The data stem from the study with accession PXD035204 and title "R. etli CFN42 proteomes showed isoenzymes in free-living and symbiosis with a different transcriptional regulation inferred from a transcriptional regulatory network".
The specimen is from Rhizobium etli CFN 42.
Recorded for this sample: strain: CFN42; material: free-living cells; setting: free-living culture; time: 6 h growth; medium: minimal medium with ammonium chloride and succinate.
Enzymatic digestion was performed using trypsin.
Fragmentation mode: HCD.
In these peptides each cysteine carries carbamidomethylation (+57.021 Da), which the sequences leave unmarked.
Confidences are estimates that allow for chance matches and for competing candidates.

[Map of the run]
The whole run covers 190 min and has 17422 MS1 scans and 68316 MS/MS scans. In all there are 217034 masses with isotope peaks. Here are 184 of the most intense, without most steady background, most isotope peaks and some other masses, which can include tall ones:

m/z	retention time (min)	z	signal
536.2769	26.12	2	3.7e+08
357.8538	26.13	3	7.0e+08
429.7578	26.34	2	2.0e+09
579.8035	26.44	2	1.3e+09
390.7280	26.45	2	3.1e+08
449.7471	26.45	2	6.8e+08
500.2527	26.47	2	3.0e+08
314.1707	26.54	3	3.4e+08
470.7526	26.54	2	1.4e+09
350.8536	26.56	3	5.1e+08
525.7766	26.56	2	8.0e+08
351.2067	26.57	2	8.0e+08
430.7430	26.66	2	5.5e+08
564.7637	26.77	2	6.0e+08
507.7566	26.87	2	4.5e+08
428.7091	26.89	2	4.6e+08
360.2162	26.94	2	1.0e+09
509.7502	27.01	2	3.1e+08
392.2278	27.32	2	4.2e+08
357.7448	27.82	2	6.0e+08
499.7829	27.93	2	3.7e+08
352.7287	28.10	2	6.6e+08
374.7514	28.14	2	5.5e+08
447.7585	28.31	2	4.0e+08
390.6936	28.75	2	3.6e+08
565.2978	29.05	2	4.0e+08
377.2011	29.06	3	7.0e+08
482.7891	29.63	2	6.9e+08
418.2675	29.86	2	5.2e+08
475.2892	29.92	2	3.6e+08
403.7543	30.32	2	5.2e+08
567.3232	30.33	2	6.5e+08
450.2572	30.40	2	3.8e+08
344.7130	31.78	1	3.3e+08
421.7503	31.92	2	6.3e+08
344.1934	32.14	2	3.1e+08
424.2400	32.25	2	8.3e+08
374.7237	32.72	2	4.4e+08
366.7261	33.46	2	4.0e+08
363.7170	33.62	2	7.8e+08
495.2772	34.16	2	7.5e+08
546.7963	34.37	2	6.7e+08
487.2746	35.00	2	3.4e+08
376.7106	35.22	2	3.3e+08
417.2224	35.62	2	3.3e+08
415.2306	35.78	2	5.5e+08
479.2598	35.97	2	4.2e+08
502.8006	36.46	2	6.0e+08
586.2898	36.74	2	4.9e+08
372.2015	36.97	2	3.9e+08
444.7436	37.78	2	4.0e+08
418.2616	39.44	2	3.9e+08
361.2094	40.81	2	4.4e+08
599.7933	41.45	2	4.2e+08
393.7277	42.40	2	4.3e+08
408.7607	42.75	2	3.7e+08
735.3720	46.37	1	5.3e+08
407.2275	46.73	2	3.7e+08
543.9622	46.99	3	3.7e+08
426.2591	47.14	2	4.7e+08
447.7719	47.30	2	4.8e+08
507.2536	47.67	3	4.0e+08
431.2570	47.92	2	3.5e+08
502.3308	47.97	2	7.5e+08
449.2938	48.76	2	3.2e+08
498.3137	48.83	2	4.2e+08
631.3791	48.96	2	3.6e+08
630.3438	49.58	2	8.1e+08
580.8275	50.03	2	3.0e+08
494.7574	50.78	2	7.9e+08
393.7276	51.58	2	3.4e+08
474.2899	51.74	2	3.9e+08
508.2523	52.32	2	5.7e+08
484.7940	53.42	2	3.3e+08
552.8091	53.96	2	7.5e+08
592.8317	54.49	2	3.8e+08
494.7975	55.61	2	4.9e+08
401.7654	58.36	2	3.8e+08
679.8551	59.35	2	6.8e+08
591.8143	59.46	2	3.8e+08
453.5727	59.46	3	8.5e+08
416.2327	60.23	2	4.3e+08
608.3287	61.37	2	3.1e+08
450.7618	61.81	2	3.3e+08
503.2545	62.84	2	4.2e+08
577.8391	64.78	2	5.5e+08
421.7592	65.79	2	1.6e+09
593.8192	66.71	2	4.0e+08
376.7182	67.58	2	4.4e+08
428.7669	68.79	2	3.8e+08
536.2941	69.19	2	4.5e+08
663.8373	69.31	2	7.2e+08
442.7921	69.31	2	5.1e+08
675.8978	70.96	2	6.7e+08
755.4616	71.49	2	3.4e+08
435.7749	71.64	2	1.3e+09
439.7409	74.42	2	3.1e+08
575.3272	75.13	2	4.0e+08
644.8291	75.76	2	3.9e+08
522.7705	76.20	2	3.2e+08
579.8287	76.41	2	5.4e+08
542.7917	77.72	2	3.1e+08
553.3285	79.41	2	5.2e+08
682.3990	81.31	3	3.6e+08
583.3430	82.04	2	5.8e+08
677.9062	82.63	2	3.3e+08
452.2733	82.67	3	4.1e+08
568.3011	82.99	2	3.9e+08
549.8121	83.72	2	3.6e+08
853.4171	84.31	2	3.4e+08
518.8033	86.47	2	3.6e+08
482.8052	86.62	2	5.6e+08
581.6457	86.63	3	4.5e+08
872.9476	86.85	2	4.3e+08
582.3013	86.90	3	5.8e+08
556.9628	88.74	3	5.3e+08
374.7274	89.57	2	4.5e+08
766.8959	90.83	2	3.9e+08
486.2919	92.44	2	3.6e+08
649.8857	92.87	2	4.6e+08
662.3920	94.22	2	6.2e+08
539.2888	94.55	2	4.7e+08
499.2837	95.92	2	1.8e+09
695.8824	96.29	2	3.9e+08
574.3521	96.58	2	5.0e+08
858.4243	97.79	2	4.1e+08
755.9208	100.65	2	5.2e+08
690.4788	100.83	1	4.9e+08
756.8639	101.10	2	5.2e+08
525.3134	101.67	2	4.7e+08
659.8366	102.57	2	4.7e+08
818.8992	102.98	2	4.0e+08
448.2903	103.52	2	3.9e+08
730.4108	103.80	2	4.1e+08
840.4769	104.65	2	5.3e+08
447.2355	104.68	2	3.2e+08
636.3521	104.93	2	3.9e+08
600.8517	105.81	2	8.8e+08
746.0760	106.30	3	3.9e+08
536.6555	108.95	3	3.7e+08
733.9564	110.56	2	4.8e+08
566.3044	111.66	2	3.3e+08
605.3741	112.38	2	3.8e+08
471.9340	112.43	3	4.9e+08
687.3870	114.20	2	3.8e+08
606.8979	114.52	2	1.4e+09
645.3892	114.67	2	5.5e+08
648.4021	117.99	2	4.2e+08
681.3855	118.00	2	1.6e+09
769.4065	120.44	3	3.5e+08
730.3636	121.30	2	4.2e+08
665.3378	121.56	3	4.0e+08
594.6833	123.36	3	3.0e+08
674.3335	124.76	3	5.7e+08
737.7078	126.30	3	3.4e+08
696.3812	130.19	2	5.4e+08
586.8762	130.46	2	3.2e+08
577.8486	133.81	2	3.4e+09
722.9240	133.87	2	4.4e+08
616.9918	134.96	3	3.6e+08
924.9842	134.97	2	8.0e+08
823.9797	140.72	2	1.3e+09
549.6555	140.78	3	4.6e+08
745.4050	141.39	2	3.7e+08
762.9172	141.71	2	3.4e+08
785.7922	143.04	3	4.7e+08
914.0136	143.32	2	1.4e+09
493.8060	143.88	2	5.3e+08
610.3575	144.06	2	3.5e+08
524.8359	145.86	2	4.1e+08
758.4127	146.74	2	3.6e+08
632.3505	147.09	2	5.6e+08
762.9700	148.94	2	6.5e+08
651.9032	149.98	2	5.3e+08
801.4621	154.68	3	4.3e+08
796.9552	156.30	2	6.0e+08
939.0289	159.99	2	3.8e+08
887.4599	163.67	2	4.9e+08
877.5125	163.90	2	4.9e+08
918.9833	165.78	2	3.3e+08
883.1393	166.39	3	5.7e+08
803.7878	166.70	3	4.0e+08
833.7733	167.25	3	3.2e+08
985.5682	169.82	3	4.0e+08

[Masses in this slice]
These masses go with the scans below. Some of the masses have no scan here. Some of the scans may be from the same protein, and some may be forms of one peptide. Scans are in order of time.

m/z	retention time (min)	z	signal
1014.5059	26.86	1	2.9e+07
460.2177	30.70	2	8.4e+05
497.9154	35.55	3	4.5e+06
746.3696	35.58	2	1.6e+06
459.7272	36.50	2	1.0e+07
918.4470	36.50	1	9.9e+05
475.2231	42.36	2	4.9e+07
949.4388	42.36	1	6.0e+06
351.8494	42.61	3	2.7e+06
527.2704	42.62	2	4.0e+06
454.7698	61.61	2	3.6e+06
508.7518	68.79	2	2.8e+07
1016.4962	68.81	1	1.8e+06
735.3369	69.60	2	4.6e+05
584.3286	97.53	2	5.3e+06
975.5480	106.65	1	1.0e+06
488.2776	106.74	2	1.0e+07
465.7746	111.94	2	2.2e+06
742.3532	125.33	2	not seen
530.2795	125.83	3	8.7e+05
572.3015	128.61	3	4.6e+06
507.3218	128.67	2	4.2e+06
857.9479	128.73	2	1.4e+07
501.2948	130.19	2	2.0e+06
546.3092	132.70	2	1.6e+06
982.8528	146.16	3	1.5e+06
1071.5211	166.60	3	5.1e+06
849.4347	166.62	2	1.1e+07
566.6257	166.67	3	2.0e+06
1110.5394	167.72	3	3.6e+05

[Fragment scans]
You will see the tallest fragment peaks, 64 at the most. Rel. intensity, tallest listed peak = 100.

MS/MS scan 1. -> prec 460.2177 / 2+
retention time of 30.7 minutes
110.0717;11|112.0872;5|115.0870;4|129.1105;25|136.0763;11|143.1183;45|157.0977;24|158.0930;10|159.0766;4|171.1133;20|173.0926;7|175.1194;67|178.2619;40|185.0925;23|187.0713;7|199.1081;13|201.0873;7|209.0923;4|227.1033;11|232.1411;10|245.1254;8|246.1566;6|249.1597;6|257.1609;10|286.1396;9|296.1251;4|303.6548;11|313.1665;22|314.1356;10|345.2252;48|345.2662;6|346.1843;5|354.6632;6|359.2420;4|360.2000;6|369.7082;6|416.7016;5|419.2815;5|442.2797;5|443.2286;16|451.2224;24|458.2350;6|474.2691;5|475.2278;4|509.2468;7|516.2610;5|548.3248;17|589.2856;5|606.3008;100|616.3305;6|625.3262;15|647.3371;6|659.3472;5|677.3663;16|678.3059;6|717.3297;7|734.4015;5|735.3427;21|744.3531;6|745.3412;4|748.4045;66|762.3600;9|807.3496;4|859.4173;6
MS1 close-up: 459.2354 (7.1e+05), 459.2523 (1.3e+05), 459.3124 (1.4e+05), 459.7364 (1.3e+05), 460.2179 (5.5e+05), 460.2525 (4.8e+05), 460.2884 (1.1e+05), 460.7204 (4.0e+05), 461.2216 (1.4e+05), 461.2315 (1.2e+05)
Identified fragments:
  112.0872 Imm-R-17
  136.0763 Imm-Y
  157.0977 a2
  158.0930 y1-17
  175.1194 y1
  185.0925 b2
  232.1411 y2
  286.1396 a3
  296.1251 b3-18
  303.6548 y5^2
  314.1356 b3
  346.1843 y3
  416.7016 y7^2
  509.2468 y4
  606.3008 y5
  717.3297 y6-18
  735.3427 y6
Interpretation: SPEPYNGR
Confidence: secure
Alternative assignments: -
From: Probable O-linked GlcNAc transferase protein (RHE_CH03608, Q2K473)

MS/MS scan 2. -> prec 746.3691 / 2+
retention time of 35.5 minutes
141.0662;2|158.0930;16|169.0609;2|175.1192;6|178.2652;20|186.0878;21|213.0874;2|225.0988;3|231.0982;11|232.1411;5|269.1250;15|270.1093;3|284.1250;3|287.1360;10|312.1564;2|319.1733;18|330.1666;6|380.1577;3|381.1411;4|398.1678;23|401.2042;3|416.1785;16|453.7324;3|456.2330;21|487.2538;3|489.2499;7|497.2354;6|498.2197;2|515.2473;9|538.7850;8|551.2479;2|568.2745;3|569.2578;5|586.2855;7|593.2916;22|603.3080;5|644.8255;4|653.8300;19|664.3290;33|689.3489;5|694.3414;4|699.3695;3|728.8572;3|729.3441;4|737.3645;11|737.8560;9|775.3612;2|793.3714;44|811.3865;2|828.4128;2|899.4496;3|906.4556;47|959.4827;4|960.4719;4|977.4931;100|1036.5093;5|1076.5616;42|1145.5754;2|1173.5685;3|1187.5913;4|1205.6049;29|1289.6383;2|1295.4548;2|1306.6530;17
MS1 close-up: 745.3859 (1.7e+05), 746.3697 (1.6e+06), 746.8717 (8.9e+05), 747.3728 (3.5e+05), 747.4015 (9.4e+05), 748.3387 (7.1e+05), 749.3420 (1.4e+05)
Identified fragments:
  158.0930 a2
  169.0609 b2-17
  175.1192 y1
  186.0878 b2
  213.0874 int TE-18
  225.0988 int HS
  231.0982 int TE
  232.1411 y2
  269.1250 b3-18
  270.1093 b3-17
  287.1360 b3
  312.1564 int TEV-18
  319.1733 y3
  330.1666 int TEV
  398.1678 b4-18
  401.2042 int ATEV
  416.1785 b4
  453.7324 y8^2
  456.2330 y4
  487.2538 a5
  489.2499 y9^2
  497.2354 b5-18
  498.2197 b5-17
  515.2473 b5
  538.7850 y10^2
  568.2745 b6-18
  569.2578 b6-17
  586.2855 b6
  593.2916 y5
  603.3080 y11^2
  644.8255 y12-18^2
  653.8300 y12^2
  664.3290 y6
  689.3489 y13^2
  699.3695 b7
  737.3645 parent-18^2
  737.8560 parent-17^2
  775.3612 y7-18
  793.3714 y7
  811.3865 b8-17
  828.4128 b8
  899.4496 b9
  906.4556 y8
  959.4827 y9-18
  960.4719 y9-17
  977.4931 y9
  1036.5093 b10
  1076.5616 y10
  1145.5754 a11
  1173.5685 b11
  1187.5913 y11-18
  1205.6049 y11
  1289.6383 y12-17
  1306.6530 y12
Interpretation: NATEVALEAHHSGR
Confidence: secure
Alternative assignments: -
From: Aspartate ammonia-lyase (ansB, Q2K0Z1)

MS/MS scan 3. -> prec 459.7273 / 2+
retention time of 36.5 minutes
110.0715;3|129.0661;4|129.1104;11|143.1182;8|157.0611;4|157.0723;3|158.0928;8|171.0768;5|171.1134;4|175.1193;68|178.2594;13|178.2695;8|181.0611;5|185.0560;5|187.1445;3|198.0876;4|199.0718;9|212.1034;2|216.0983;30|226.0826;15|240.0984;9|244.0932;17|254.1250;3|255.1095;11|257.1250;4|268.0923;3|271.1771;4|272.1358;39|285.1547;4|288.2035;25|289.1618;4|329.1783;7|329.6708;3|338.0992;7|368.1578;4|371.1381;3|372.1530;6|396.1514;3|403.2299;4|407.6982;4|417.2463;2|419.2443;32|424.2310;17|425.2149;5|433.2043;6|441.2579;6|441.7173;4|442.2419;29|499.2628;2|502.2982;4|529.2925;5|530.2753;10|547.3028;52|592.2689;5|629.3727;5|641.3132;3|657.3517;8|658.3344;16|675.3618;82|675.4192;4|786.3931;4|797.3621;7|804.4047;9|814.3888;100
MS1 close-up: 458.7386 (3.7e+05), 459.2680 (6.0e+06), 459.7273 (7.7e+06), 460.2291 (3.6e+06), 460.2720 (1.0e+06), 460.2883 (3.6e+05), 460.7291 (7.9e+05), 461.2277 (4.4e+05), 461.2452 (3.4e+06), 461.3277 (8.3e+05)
Identified fragments:
  158.0928 y1-17
  175.1193 y1
  216.0983 a2
  226.0826 b2-18
  244.0932 b2
  257.1250 int QQ
  271.1771 y2-17
  288.2035 y2
  329.6708 y5-17^2
  372.1530 b3
  419.2443 y3
  529.2925 y4-18
  530.2753 y4-17
  547.3028 y4
  658.3344 y5-17
  675.3618 y5
  786.3931 y6-18
  804.4047 y6
Interpretation: NEQQMLR
Confidence: secure
Alternative assignments: -
From: Hypothetical conserved protein (RHE_CH03513, Q2K4G7)

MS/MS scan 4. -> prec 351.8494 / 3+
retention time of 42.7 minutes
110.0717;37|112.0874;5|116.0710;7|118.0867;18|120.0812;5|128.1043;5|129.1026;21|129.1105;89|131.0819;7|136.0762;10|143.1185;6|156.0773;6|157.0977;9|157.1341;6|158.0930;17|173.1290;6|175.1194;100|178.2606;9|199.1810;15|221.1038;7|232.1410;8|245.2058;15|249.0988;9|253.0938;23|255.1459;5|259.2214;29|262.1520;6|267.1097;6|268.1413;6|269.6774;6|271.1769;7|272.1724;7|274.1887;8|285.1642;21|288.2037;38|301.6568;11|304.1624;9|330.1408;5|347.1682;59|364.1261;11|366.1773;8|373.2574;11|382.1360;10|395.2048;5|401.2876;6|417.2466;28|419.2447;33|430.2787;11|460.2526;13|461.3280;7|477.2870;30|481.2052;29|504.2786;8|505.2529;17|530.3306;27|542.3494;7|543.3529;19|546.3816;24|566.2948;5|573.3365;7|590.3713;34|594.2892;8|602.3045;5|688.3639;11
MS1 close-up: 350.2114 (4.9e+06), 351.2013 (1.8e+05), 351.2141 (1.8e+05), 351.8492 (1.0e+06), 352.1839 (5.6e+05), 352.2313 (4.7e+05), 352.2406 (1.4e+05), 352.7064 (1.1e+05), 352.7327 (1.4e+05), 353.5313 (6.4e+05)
Identified fragments:
  110.0717 Imm-H
  112.0874 Imm-R-17
  158.0930 y1-17
  175.1194 y1
  330.1408 y3-17
  347.1682 y3
  364.1261 int EHD-18
  366.1773 b3
  382.1360 int EHD
  460.2526 y4
  481.2052 b4
  566.2948 a5
  573.3365 y5
  594.2892 b5
  688.3639 y6
Interpretation: VEHDLIGDR
Confidence: secure
Alternative assignments: -
From: Aspartate ammonia-lyase (ansB, Q2K0Z1)

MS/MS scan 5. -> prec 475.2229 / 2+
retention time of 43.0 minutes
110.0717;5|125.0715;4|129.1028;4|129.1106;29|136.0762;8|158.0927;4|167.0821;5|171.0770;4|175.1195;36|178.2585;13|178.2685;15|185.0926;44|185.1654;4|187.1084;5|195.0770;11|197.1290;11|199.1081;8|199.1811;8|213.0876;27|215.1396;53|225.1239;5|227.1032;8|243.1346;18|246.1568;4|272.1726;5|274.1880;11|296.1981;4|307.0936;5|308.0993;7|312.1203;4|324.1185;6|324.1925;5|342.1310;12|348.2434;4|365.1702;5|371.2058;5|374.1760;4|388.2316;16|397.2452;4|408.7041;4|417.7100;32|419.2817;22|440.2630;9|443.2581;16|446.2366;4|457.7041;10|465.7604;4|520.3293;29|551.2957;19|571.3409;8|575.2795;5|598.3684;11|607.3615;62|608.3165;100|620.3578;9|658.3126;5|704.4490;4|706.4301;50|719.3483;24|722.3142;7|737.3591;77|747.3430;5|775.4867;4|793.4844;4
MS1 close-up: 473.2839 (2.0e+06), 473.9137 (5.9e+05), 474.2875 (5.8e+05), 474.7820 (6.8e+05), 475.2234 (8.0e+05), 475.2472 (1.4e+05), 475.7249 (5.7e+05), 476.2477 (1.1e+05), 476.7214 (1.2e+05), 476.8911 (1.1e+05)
Identified fragments:
  136.0762 Imm-Y
  158.0927 y1-17
  175.1195 y1
  185.0926 a2
  195.0770 b2-18
  199.1081 int PE-28
  213.0876 b2
  227.1032 int PE
  274.1880 y2
  324.1185 b3-18
  342.1310 b3
  371.2058 y3-17
  388.2316 y3
  408.7041 y7-18^2
  417.7100 y7^2
  551.2957 y4
  608.3165 y5
  719.3483 y6-18
  737.3591 y6
Interpretation: DPEGYNVR
Confidence: secure
Alternative assignments: -
From: Probable O-linked GlcNAc transferase protein (RHE_CH03608, Q2K473)

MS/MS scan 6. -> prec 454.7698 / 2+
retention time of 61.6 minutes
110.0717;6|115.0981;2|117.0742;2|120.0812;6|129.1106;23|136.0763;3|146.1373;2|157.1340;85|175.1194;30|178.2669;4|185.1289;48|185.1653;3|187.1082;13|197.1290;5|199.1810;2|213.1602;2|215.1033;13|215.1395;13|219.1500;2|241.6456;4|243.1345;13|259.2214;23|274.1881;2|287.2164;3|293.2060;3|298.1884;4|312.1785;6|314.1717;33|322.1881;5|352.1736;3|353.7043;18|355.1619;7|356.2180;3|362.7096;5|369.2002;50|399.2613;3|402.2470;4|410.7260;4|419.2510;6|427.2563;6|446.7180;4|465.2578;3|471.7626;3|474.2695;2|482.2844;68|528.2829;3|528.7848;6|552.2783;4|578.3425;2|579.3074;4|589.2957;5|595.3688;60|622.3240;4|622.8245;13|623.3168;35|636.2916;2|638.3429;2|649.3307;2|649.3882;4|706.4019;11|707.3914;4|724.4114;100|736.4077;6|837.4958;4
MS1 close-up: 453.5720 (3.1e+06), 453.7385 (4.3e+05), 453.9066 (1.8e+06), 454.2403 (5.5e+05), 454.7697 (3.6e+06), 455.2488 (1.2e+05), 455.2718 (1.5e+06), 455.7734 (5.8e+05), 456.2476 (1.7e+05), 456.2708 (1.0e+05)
Identified fragments:
  110.0717 Imm-H
  157.1340 a2
  175.1194 y1
  185.1289 b2
  215.1395 int LE-28
  241.6456 y4^2
  243.1345 int LE
  298.1884 y5^2
  312.1785 y2
  314.1717 b3
  352.1736 y3-17
  353.7043 y6-18^2
  356.2180 int LEI
  362.7096 y6^2
  369.2002 y3
  399.2613 a4
  419.2510 y7^2
  427.2563 b4
  465.2578 y4-17
  482.2844 y4
  578.3425 y5-17
  595.3688 y5
  706.4019 y6-18
  707.3914 y6-17
  724.4114 y6
  837.4958 y7
Interpretation: ALEILGHR
Confidence: secure
Alternative assignments: -
From: Aspartate ammonia-lyase (ansB, Q2K0Z1)

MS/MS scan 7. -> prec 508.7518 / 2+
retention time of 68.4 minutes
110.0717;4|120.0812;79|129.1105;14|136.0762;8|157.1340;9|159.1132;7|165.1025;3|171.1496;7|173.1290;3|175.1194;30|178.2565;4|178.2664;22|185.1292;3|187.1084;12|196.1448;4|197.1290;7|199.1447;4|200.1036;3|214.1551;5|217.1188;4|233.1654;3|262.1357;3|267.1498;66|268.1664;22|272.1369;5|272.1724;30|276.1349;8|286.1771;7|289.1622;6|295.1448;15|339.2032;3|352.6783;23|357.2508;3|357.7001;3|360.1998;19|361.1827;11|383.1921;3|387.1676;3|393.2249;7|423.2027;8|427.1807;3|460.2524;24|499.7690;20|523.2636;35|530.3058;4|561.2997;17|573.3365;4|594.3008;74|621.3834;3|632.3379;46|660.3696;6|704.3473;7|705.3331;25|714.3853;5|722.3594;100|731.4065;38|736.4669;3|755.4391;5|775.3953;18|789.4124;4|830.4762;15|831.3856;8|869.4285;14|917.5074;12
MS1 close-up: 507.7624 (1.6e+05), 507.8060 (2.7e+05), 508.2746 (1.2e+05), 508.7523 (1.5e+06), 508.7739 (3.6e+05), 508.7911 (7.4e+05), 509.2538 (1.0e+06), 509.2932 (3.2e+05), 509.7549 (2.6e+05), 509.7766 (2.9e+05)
Identified fragments:
  120.0812 Imm-F
  136.0762 Imm-Y
  175.1194 y1
  200.1036 int QA
  262.1357 y4^2
  267.1498 a2
  272.1369 y2-17
  276.1349 int FQ
  289.1622 y2
  295.1448 b2
  360.1998 y3
  423.2027 b3
  523.2636 y4
  594.3008 y5
  705.3331 y6-17
  722.3594 y6
  869.4285 y7
Interpretation: FFQAYANR
Confidence: secure
Alternative assignments: -
From: Probable O-linked GlcNAc transferase protein (RHE_CH03608, Q2K473)
Likely also present: VSVVATGIDR [z=2] - b2 187.1084, b3 286.1771, y4 460.2524, y5 561.2997, y6 632.3379, y7 731.4065, y8 830.4762, y9 917.5074

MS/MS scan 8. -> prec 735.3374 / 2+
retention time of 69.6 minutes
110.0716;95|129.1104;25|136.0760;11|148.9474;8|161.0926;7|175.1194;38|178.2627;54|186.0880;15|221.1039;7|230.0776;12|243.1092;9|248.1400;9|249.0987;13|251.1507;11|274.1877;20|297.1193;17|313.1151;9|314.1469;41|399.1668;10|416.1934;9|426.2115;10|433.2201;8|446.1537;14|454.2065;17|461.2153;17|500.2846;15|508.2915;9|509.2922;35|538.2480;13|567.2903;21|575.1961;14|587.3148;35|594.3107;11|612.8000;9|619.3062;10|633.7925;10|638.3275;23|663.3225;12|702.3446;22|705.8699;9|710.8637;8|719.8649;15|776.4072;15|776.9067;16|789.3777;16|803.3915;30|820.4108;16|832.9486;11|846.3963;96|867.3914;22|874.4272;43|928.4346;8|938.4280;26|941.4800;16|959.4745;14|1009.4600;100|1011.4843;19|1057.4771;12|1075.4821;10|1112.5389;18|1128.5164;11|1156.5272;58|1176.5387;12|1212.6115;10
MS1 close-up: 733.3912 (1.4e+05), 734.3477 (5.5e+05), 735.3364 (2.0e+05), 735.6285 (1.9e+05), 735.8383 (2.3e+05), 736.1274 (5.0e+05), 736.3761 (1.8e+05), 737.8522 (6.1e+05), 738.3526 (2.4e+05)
Identified fragments:
  136.0760 Imm-Y
  175.1194 y1
  186.0880 b2
  274.1877 y2
  297.1193 b3-17
  314.1469 b3
  433.2201 a4
  461.2153 b4
  500.2846 y4
  587.3148 y5
  633.7925 y11-18^2
  702.3446 y6
  789.3777 y7
  846.3963 y8
  1009.4600 y9
  1156.5272 y10
Interpretation: ANQFYGSDSPEVR
Confidence: secure
Alternative assignments: -
From: Uncharacterized protein (RHE_PD00052, Q8KKY2)

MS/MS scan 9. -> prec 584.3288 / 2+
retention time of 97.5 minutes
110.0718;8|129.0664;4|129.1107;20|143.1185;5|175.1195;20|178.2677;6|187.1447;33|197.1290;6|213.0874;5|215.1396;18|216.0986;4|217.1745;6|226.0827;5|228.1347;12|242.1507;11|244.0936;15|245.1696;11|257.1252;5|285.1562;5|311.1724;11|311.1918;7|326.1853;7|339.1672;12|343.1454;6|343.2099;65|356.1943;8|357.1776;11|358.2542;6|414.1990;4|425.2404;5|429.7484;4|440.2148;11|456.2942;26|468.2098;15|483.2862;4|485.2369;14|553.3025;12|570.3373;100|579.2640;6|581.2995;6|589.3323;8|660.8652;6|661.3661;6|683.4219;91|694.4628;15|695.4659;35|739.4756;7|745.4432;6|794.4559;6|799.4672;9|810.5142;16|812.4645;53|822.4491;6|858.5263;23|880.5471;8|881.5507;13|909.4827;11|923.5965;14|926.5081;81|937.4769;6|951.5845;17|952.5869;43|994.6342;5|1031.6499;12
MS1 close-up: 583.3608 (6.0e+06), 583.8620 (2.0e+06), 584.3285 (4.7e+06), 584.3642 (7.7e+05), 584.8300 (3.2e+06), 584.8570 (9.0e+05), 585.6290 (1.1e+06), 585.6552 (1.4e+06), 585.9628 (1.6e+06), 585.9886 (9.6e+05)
Identified fragments:
  129.0664 b2
  175.1195 y1
  216.0986 int NE-28
  226.0827 int NE-18
  228.1347 int LN
  242.1507 b3
  244.0936 int NE
  285.1562 int GLN
  326.1853 y3-17
  339.1672 b4-17
  343.2099 y3
  356.1943 b4
  357.1776 int LNE
  414.1990 int GLNE
  456.2942 y4
  468.2098 b5-17
  485.2369 b5
  570.3373 y5
  581.2995 b6-17
  683.4219 y6
  794.4559 y7-18
  812.4645 y7
  909.4827 y8-17
  926.5081 y8
Interpretation: AGLNEINLPAR
Confidence: secure
Alternative assignments: -
From: Aspartate ammonia-lyase (ansB, Q2K0Z1)

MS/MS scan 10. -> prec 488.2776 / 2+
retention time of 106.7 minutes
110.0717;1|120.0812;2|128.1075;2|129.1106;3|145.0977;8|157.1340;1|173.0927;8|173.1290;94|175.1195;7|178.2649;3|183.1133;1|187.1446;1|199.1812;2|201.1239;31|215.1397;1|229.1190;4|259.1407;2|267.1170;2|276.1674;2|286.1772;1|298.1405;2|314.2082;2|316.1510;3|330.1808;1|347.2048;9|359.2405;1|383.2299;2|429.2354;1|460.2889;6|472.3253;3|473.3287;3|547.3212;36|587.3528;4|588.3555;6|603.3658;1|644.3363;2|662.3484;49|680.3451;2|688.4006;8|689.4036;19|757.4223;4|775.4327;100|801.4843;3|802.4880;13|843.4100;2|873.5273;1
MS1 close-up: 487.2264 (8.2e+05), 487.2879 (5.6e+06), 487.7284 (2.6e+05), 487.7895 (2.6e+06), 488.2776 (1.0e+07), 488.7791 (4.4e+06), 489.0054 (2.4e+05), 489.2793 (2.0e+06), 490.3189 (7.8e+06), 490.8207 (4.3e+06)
Identified fragments:
  173.1290 a2
  175.1195 y1
  183.1133 b2-18
  201.1239 b2
  229.1190 int LD
  259.1407 y2-17
  276.1674 y2
  298.1405 int LDS-18
  314.2082 b3
  316.1510 int LDS
  330.1808 y3-17
  347.2048 y3
  429.2354 b4
  460.2889 y4
  547.3212 y5
  644.3363 y6-18
  662.3484 y6
  757.4223 y7-18
  775.4327 y7
Interpretation: SILDSIATR
Confidence: secure
Alternative assignments: -
From: Hypothetical conserved protein (RHE_CH03513, Q2K4G7)
Likely also present: TAITDIIAR [z=2] - b2 173.0927, b3 286.1772, y3 359.2405, y4 472.3253, y5 587.3528, y6 688.4006, y7 801.4843

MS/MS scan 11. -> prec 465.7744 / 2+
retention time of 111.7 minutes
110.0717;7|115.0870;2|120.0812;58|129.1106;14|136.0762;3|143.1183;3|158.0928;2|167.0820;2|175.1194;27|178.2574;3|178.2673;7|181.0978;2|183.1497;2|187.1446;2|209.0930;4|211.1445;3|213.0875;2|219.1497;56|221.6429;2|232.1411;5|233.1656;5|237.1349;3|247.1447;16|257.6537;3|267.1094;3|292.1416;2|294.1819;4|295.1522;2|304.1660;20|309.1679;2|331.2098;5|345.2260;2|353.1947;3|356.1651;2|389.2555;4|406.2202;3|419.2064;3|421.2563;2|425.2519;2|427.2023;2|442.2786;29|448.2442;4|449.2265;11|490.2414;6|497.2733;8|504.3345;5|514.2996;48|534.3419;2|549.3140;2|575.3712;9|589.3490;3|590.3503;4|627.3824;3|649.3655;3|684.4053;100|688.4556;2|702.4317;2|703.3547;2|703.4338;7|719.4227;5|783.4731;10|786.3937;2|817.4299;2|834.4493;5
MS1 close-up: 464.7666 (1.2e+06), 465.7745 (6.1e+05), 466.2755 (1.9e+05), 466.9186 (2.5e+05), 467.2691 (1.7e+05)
Identified fragments:
  120.0812 Imm-F
  158.0928 y1-17
  175.1194 y1
  183.1497 int LP-28
  211.1445 int LP
  219.1497 a2
  247.1447 b2
  257.6537 y4^2
  304.1660 b3
  497.2733 y4-17
  514.2996 b5
  627.3824 b6
  684.4053 y6
  783.4731 y7
Interpretation: FVGLPLER
Confidence: secure
Alternative assignments: -
From: Probable transcriptional regulator protein, TetR family (RHE_CH01019, Q2KBF7)
Likely also present: EPLFPGIR [z=2] - y3 345.2260, y4 442.2786, y5 589.3490, y6 702.4317

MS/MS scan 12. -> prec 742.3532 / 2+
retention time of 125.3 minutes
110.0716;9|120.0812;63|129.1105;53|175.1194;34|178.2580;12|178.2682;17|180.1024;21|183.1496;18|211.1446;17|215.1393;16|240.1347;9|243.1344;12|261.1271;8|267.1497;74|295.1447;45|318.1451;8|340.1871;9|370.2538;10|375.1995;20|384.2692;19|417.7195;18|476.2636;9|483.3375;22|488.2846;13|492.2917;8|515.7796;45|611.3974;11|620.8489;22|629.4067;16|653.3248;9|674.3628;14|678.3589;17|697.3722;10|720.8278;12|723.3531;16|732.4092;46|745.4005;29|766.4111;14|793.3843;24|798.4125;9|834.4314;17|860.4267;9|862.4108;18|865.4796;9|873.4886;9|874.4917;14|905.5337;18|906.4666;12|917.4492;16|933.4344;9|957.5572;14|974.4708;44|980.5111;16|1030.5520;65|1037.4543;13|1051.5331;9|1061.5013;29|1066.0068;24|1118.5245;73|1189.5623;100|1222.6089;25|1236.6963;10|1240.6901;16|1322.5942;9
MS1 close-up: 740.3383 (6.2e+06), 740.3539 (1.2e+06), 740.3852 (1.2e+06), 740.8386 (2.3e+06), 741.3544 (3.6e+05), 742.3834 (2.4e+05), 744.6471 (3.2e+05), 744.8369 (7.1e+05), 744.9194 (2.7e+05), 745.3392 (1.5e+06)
Identified fragments:
  120.0812 Imm-F
  175.1194 y1
  267.1497 a2
  295.1447 b2
  375.1995 y3
  488.2846 y4
  674.3628 y5
  745.4005 y6
  860.4267 y7
  917.4492 y8
  974.4708 y9
  1061.5013 y10
  1118.5245 y11
  1189.5623 y12
Interpretation: FFAGSGGDAWIAER
Confidence: secure
Alternative assignments: -
From: Uncharacterized protein (RHE_PD00052, Q8KKY2)

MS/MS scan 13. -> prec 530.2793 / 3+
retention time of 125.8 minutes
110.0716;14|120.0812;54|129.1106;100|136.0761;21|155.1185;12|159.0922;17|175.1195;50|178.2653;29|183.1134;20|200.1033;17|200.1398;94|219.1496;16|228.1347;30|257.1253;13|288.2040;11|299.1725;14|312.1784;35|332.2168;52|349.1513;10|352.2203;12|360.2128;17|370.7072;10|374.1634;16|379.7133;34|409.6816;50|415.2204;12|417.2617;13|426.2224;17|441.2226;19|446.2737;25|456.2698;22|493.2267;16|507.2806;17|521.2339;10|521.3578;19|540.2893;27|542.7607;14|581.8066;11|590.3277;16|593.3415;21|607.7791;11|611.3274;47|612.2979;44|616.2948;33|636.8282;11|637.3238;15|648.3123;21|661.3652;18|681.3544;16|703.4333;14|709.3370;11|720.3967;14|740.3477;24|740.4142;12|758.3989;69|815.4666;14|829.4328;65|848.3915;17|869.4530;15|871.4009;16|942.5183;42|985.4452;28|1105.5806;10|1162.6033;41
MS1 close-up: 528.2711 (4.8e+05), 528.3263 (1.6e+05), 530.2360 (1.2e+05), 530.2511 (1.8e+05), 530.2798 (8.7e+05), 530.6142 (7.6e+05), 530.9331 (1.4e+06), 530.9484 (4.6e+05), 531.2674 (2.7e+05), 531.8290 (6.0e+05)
Identified fragments:
  110.0716 Imm-H
  120.0812 Imm-F
  136.0761 Imm-Y
  175.1195 y1
  200.1033 int AQ
  200.1398 a2
  228.1347 b2
  257.1253 int AQG
  299.1725 b3
  312.1784 y2
  349.1513 int QGY
  415.2204 y7^2
  441.2226 y3
  540.2893 y4
  581.8066 y10^2
  611.3274 y5
  636.8282 y11-18^2
  637.3238 y11-17^2
  681.3544 y12^2
  758.3989 y6
  829.4328 y7
  942.5183 y8
  1105.5806 y9
  1162.6033 y10
Interpretation: NLAQGYLAFAVEHR
Confidence: secure
Alternative assignments: -
From: Probable transcriptional regulator protein, TetR family (RHE_CH01019, Q2KBF7)

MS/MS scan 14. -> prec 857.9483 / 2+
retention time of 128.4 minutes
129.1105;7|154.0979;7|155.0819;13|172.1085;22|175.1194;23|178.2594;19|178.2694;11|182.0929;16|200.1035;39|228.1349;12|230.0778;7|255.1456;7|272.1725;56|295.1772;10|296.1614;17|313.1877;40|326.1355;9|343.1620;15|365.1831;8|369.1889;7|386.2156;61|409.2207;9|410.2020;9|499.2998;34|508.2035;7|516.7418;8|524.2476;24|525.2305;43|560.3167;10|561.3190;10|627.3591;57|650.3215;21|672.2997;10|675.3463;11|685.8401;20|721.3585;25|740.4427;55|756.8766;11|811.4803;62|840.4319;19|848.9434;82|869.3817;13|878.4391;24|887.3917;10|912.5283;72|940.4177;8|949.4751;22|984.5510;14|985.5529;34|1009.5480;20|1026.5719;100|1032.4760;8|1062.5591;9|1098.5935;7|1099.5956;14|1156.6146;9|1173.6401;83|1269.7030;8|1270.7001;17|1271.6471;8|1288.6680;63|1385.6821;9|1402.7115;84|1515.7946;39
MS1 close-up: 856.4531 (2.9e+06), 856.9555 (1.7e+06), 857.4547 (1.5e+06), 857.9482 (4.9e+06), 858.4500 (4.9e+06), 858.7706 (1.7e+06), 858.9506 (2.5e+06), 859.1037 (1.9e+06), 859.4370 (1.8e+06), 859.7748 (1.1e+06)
Identified fragments:
  172.1085 a2
  175.1194 y1
  182.0929 b2-18
  200.1035 b2
  228.1349 int LN
  230.0778 int ND
  255.1456 y2-17
  272.1725 y2
  295.1772 b3-18
  296.1614 b3-17
  313.1877 b3
  343.1620 int LND
  369.1889 y3-17
  386.2156 y3
  409.2207 b4-18
  410.2020 b4-17
  499.2998 y4
  524.2476 b5-18
  525.2305 b5-17
  627.3591 y5
  672.2997 b6-17
  740.4427 y6
  811.4803 y7
  848.9434 parent-18^2
  887.3917 b8-17
  912.5283 y8
  1009.5480 y9-17
  1026.5719 y9
  1156.6146 y10-17
  1173.6401 y10
  1271.6471 y11-17
  1288.6680 y11
  1385.6821 y12-17
  1402.7115 y12
  1515.7946 y13
Interpretation: QALNDFNTALQINPR
Confidence: secure
Alternative assignments: -
From: Probable O-linked GlcNAc transferase protein (RHE_CH03608, Q2K473)
Likely also present: ESNLGLNPIVDGQSLR [z=2] - y5 560.3167, y6 675.3463, y9 984.5510, y10 1098.5935

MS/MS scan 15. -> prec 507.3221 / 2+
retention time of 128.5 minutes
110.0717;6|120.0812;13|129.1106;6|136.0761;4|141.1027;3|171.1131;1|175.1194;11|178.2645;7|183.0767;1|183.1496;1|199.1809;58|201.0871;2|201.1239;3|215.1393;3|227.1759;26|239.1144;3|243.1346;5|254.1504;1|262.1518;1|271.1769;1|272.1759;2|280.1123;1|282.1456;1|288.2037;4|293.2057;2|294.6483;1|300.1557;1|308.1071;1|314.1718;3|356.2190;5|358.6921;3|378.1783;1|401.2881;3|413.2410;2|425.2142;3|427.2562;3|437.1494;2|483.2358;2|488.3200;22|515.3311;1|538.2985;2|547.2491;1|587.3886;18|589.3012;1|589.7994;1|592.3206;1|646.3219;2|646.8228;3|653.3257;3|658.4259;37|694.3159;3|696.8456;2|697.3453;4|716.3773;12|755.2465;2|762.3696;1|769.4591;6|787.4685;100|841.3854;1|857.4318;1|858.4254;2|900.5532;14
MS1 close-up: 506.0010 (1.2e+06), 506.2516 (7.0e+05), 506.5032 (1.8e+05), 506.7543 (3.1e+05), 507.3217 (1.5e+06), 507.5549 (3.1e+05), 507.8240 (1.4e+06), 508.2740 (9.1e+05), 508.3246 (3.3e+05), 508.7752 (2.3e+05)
Identified fragments:
  171.1131 int AV
  175.1194 y1
  183.0767 int EA-18
  199.1809 a2
  201.0871 int EA
  201.1239 int SL
  215.1393 int LE-28
  227.1759 b2
  243.1346 int LE
  271.1769 y2-17
  282.1456 int EAV-18
  288.2037 y2
  300.1557 int EAV
  314.1718 int LEA
  356.2190 b3
  401.2881 y3
  413.2410 int LEAV
  427.2562 b4
  488.3200 y4
  587.3886 y5
  658.4259 y6
  769.4591 y7-18
  787.4685 y7
  900.5532 y8
Interpretation: LLEAVSLIR
Confidence: secure
Alternative assignments: -
From: Aspartate ammonia-lyase (ansB, Q2K0Z1)

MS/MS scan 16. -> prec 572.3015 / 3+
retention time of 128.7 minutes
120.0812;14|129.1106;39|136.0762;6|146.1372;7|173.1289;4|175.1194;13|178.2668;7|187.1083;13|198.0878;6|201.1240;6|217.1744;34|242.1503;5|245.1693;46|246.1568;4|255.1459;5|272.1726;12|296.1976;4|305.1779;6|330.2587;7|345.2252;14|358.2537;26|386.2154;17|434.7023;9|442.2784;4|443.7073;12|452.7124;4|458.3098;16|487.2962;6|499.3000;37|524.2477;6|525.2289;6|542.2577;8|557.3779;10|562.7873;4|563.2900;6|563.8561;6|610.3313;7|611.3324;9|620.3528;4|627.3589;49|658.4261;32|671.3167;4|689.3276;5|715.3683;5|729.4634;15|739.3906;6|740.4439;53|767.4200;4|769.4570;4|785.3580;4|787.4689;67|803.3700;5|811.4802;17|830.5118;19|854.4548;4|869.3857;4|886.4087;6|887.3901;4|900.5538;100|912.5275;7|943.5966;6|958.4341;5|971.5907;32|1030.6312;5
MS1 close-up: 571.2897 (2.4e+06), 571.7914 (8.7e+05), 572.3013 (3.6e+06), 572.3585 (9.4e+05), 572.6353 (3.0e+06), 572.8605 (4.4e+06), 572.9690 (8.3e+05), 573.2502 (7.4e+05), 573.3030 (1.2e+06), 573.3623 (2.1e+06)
Same neutral mass as scan 14, at another charge and at about the same time. The peaks in common include scan 14's y1, y2, y3, y4, y5, y6, y7 and y8.
Identified fragments:
  120.0812 Imm-F
  175.1194 y1
  255.1459 y2-17
  272.1726 y2
  386.2154 y3
  499.3000 y4
  524.2477 b5-18
  525.2289 b5-17
  542.2577 b5
  610.3313 y5-17
  627.3589 y5
  671.3167 b6-18
  689.3276 b6
  740.4439 y6
  785.3580 b7-18
  803.3700 b7
  811.4802 y7
  886.4087 b8-18
  887.3901 b8-17
  912.5275 y8
  958.4341 b9-17
Interpretation: QALNDFNTALQINPR
Confidence: secure
Alternative assignments: -
From: Probable O-linked GlcNAc transferase protein (RHE_CH03608, Q2K473)
Likely also present: LSLTGTIIVAR [z=2] - b2 201.1240, y2 246.1568, y3 345.2252, y4 458.3098, y7 729.4634, y8 830.5118, y9 943.5966, y10 1030.6312

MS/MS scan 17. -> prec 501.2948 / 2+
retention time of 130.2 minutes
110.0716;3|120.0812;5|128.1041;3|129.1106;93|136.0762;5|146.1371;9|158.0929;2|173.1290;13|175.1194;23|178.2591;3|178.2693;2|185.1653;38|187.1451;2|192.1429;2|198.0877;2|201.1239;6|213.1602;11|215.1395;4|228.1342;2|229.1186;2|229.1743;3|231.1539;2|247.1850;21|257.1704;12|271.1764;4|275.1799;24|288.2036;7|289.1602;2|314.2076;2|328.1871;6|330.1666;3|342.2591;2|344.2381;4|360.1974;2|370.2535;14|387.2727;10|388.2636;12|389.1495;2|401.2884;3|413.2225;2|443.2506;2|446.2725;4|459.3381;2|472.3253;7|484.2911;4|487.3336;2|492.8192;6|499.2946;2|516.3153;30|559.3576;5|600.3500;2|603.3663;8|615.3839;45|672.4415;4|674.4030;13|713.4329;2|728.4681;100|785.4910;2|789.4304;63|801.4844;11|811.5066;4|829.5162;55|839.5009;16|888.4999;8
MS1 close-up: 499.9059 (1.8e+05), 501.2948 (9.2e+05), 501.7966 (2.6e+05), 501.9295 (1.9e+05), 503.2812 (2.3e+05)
Identified fragments:
  158.0929 y1-17
  175.1194 y1
  185.1653 a2
  213.1602 b2
  271.1764 y2-17
  288.2036 y2
  328.1871 b3
  389.1495 int DAMA
  401.2884 y3
  472.3253 y4
  603.3663 y5
  674.4030 y6
  789.4304 y7
  888.4999 y8
Interpretation: LVDAMAILR
Confidence: secure
Alternative assignments: -
From: Aspartate ammonia-lyase (ansB, Q2K0Z1)

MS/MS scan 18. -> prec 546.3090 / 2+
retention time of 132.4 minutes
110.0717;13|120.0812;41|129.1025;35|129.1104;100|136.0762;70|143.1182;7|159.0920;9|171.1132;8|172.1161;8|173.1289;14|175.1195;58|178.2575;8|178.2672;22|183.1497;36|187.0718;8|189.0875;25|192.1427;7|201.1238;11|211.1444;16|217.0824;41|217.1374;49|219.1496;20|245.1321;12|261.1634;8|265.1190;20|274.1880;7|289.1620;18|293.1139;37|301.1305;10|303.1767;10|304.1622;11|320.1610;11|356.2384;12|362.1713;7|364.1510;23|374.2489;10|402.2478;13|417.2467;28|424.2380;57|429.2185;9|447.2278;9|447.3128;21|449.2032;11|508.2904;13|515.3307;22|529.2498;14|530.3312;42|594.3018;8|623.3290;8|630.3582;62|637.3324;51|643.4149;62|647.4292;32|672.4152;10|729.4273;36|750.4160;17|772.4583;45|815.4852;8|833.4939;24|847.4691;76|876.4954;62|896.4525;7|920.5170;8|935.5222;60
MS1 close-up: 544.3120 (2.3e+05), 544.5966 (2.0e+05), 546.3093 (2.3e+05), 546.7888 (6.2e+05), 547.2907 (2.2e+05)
Identified fragments:
  129.1025 a2
  136.0762 Imm-Y
  175.1195 y1
  304.1622 y2
  320.1610 b3
  417.2467 y3
  449.2032 b4
  530.3312 y4
  643.4149 y5
  772.4583 y6
  935.5222 y7
Interpretation: GVYEILLER
Confidence: secure
Alternative assignments: -
From: Aspartate ammonia-lyase (ansB, Q2K0Z1)
Likely also present: SEFVDLLGGR [z=2] - b2 217.0824, y3 289.1620, b3 364.1510, y4 402.2478, y5 515.3307, y6 630.3582, y7 729.4273, y8 876.4954

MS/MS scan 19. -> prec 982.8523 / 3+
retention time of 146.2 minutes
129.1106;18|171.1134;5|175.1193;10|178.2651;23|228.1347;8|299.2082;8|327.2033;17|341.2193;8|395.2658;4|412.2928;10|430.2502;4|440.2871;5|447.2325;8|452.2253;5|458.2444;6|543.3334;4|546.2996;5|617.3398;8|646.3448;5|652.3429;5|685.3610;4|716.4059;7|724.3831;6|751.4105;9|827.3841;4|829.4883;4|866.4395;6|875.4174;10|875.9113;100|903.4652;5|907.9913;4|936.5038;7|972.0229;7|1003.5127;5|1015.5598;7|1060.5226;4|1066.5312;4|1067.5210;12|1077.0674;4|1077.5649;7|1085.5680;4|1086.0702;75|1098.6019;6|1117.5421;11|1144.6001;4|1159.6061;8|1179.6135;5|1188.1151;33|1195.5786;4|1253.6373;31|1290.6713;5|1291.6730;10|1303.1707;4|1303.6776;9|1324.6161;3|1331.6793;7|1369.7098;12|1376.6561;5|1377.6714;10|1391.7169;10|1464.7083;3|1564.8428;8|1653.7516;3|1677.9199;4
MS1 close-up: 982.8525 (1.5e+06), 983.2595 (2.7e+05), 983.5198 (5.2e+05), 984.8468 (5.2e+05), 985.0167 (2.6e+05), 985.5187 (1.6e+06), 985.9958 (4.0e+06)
Identified fragments: -
Interpretation: no peptide assigned

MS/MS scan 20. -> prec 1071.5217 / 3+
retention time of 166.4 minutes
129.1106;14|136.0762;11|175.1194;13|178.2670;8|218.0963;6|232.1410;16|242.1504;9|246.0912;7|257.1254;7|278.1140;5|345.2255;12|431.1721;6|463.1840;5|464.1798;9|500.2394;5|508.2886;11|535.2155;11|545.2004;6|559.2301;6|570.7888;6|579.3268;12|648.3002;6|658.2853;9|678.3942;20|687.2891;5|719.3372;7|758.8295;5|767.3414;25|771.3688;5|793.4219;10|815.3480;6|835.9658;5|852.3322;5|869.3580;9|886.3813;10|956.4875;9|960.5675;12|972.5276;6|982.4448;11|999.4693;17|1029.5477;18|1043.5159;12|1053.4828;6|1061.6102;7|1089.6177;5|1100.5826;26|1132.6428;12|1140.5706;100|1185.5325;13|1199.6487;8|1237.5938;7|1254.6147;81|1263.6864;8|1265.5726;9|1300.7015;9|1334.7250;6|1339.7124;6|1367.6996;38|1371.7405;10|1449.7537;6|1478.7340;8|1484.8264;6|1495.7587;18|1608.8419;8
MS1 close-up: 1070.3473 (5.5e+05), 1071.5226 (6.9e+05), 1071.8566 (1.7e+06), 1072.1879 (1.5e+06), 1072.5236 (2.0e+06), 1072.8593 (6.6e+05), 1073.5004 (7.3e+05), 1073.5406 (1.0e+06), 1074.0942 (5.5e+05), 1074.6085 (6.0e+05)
Identified fragments:
  136.0762 Imm-Y
  175.1194 y1
  218.0963 a2
  232.1410 y2
  242.1504 int LQ
  246.0912 b2
  257.1254 int QQ
  278.1140 int YN
  345.2255 y3
  431.1721 b4
  463.1840 int PSYD
  464.1798 int ADYN
  508.2886 y4
  559.2301 b5
  570.7888 y10^2
  579.3268 y5
  678.3942 y6
  687.2891 b6
  793.4219 y7
  815.3480 b7
  869.3580 b8-17
  886.3813 b8
  956.4875 y8
  982.4448 b9-17
  999.4693 b9
  1043.5159 y9
  1053.4828 b10-17
  1140.5706 y10
  1185.5325 b11
  1237.5938 y11-17
  1254.6147 y11
  1367.6996 y12
  1478.7340 y13-17
  1495.7587 y13
  1608.8419 y14
Interpretation: NMGQQQQAIADYNAALQINPSYDVAYIGR
Confidence: secure
Alternative assignments: -
From: Probable O-linked GlcNAc transferase protein (RHE_CH03608, Q2K473)

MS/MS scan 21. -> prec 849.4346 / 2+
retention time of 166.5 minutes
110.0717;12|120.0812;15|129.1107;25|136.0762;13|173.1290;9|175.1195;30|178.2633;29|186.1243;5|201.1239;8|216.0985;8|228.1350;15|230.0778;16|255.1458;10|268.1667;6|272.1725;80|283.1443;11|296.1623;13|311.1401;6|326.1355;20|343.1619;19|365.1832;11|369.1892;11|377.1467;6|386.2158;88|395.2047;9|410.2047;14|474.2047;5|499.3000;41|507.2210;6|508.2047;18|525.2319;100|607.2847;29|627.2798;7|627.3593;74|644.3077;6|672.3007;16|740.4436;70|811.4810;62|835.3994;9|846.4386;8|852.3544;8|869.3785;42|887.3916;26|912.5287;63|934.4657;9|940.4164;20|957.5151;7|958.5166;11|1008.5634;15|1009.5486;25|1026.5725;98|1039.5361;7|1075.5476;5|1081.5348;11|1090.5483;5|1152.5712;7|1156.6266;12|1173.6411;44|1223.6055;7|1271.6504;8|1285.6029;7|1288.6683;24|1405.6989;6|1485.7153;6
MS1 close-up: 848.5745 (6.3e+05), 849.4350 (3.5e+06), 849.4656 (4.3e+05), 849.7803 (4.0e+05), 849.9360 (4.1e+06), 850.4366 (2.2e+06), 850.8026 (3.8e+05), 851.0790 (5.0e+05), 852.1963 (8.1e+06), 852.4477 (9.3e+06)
Compared with scan 14, this peptide measures about 17.03 Da lighter. Recurring here: scan 14's y4, y5, y6, y7, y8, y9, y10 and y11. Moved by the same mass: scan 14's b3 to 296.1623.
Identified fragments:
  120.0812 Imm-F
  175.1195 y1
  216.0985 int NT
  228.1350 int LN
  230.0778 int ND
  255.1458 y2-17
  268.1667 a3
  272.1725 y2
  296.1623 b3
  343.1619 int LND
  369.1892 y3-17
  377.1467 int NDF
  386.2158 y3
  410.2047 b4
  499.3000 y4
  507.2210 b5-18
  508.2047 b5-17
  525.2319 b5
  627.3593 y5
  644.3077 a6
  672.3007 b6
  740.4436 y6
  811.4810 y7
  869.3785 b8-18
  887.3916 b8
  912.5287 y8
  940.4164 b9-18
  1008.5634 y9-18
  1009.5486 y9-17
  1026.5725 y9
  1173.6411 y10
  1271.6504 y11-17
  1288.6683 y11
Interpretation: [Gln->pyro-Glu]-QALNDFNTALQINPR
Confidence: secure
Alternative assignments: -
From: Probable O-linked GlcNAc transferase protein (RHE_CH03608, Q2K473)

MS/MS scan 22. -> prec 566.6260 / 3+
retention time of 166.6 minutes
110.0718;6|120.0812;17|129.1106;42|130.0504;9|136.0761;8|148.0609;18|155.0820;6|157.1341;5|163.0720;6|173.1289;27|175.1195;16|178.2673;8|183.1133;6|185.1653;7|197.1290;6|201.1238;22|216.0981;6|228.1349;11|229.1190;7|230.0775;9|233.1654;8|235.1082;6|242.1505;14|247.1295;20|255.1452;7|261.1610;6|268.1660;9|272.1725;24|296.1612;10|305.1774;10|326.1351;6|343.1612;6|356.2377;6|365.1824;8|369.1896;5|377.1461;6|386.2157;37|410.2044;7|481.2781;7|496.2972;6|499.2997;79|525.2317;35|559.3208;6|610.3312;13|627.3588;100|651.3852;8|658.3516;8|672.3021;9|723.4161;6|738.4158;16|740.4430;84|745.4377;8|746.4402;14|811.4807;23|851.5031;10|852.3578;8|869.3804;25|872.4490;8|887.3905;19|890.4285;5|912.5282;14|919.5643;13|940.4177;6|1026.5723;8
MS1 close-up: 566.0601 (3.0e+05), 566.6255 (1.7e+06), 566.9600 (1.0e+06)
Same neutral mass as scan 21, in a different charge state and at about the same time. Shared peaks include that scan's y2, y3, y4, y5, y6, y7, y8 and y9.
Identified fragments:
  120.0812 Imm-F
  155.0820 a2
  175.1195 y1
  216.0981 int NT
  228.1349 int LN
  230.0775 int ND
  242.1505 int LQ
  255.1452 y2-17
  268.1660 a3
  272.1725 y2
  296.1612 b3
  343.1612 int LND
  369.1896 y3-17
  377.1461 int NDF
  386.2157 y3
  410.2044 b4
  499.2997 y4
  525.2317 b5
  610.3312 y5-17
  627.3588 y5
  672.3021 b6
  723.4161 y6-17
  740.4430 y6
  811.4807 y7
  869.3804 b8-18
  887.3905 b8
  912.5282 y8
  940.4177 b9-18
  1026.5723 y9
Interpretation: [Gln->pyro-Glu]-QALNDFNTALQINPR
Confidence: secure
Alternative assignments: -
From: Probable O-linked GlcNAc transferase protein (RHE_CH03608, Q2K473)

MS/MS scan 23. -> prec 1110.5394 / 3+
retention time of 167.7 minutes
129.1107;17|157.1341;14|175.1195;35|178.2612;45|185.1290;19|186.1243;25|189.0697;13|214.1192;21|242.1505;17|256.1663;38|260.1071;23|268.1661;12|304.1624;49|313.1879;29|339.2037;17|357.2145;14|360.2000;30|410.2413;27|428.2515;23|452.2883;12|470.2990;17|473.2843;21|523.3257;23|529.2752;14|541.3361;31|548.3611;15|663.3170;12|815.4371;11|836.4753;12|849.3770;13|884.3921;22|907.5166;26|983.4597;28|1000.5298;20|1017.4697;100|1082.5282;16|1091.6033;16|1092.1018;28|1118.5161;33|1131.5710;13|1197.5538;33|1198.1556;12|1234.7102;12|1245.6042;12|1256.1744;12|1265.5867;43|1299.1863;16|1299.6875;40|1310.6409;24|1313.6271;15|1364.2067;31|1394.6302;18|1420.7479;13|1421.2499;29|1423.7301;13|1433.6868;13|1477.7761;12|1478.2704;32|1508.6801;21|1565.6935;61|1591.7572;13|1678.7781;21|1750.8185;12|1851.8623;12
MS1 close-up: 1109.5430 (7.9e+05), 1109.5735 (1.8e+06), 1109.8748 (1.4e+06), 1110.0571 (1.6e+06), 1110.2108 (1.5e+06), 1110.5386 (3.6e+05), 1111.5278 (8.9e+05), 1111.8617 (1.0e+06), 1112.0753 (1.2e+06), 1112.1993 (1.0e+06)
Identified fragments:
  175.1195 y1
  242.1505 int GAL
  360.2000 y3
  473.2843 y4
  815.4371 y7
  884.3921 b8
  983.4597 b9
  1082.5282 b10
  1131.5710 y10
  1197.5538 b11
  1245.6042 y11
  1310.6409 b12
  1423.7301 b13
  1433.6868 y13
  1591.7572 y15
Interpretation: DGALHDQFVVDLIQGGAGTSTNMNANEVIANR at M+2
Confidence: probable
Alternative assignments: DGALHDQFVVDLIQ[Deamidated]GGAGTSTNMNANEVIANR at M+1 (outside chance)
The 1 Da shift has two readings: isotope or deamidation.
From: Aspartate ammonia-lyase (ansB, Q2K0Z1)

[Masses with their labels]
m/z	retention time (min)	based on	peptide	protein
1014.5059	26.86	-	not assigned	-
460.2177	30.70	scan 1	SPEPYNGR	Probable O-linked GlcNAc transferase protein (Q2K473)
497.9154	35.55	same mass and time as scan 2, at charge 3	NATEVALEAHHSGR	ansB
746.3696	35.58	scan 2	NATEVALEAHHSGR	ansB
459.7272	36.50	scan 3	NEQQMLR	Hypothetical conserved protein (Q2K4G7)
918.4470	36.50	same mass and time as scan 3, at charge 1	NEQQMLR	Hypothetical conserved protein (Q2K4G7)
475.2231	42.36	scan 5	DPEGYNVR	Probable O-linked GlcNAc transferase protein (Q2K473)
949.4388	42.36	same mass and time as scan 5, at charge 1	DPEGYNVR	Probable O-linked GlcNAc transferase protein (Q2K473)
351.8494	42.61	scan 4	VEHDLIGDR	ansB
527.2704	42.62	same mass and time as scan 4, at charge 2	VEHDLIGDR	ansB
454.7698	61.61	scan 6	ALEILGHR	ansB
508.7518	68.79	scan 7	FFQAYANR	Probable O-linked GlcNAc transferase protein (Q2K473)
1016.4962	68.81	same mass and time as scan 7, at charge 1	FFQAYANR	Probable O-linked GlcNAc transferase protein (Q2K473)
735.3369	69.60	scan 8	ANQFYGSDSPEVR	Uncharacterized protein (Q8KKY2)
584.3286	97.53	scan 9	AGLNEINLPAR	ansB
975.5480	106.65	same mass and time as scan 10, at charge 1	SILDSIATR	Hypothetical conserved protein (Q2K4G7)
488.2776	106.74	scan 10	SILDSIATR	Hypothetical conserved protein (Q2K4G7)
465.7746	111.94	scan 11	FVGLPLER	Probable transcriptional regulator protein, TetR family (Q2KBF7)
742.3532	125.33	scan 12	FFAGSGGDAWIAER	Uncharacterized protein (Q8KKY2)
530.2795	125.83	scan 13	NLAQGYLAFAVEHR	Probable transcriptional regulator protein, TetR family (Q2KBF7)
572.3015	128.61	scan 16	QALNDFNTALQINPR	Probable O-linked GlcNAc transferase protein (Q2K473)
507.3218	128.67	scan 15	LLEAVSLIR	ansB
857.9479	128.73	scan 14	QALNDFNTALQINPR	Probable O-linked GlcNAc transferase protein (Q2K473)
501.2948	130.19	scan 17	LVDAMAILR	ansB
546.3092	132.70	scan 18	GVYEILLER	ansB
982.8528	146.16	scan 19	not assigned	-
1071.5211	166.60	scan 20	NMGQQQQAIADYNAALQINPSYDVAYIGR	Probable O-linked GlcNAc transferase protein (Q2K473)
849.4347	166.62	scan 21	[Gln->pyro-Glu]-QALNDFNTALQINPR	Probable O-linked GlcNAc transferase protein (Q2K473)
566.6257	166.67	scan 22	[Gln->pyro-Glu]-QALNDFNTALQINPR	Probable O-linked GlcNAc transferase protein (Q2K473)
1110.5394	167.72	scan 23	DGALHDQFVVDLIQGGAGTSTNMNANEVIANR at M+2	ansB

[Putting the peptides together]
- Scans 1, 5, 7, 14, 16, 20, 21 and 22: 5 peptides of Probable O-linked GlcNAc transferase protein (RHE_CH03608, Q2K473). These scans cover residues 69-76, 88-110, 116-144 and 205-212 of its 288 residues.
- Scans 2, 4, 6, 9, 15, 17, 18 and 23: 8 peptides of Aspartate ammonia-lyase (ansB, Q2K0Z1). These scans cover residues 11-19, 89-128, 166-174, 221-229, 310-320 and 426-448 of its 475 residues.
- Scans 3 and 10: 2 peptides of Hypothetical conserved protein (RHE_CH03513, Q2K4G7). These scans cover residues 132-140 and 311-317 of its 367 residues.
- Scans 8 and 12: 2 peptides of Uncharacterized protein (RHE_PD00052, Q8KKY2). These scans cover residues 394-406 and 528-541 of its 947 residues.
- Scans 11 and 13: 2 peptides of Probable transcriptional regulator protein, TetR family (RHE_CH01019, Q2KBF7). These scans cover residues 90-103 and 174-181 of its 205 residues.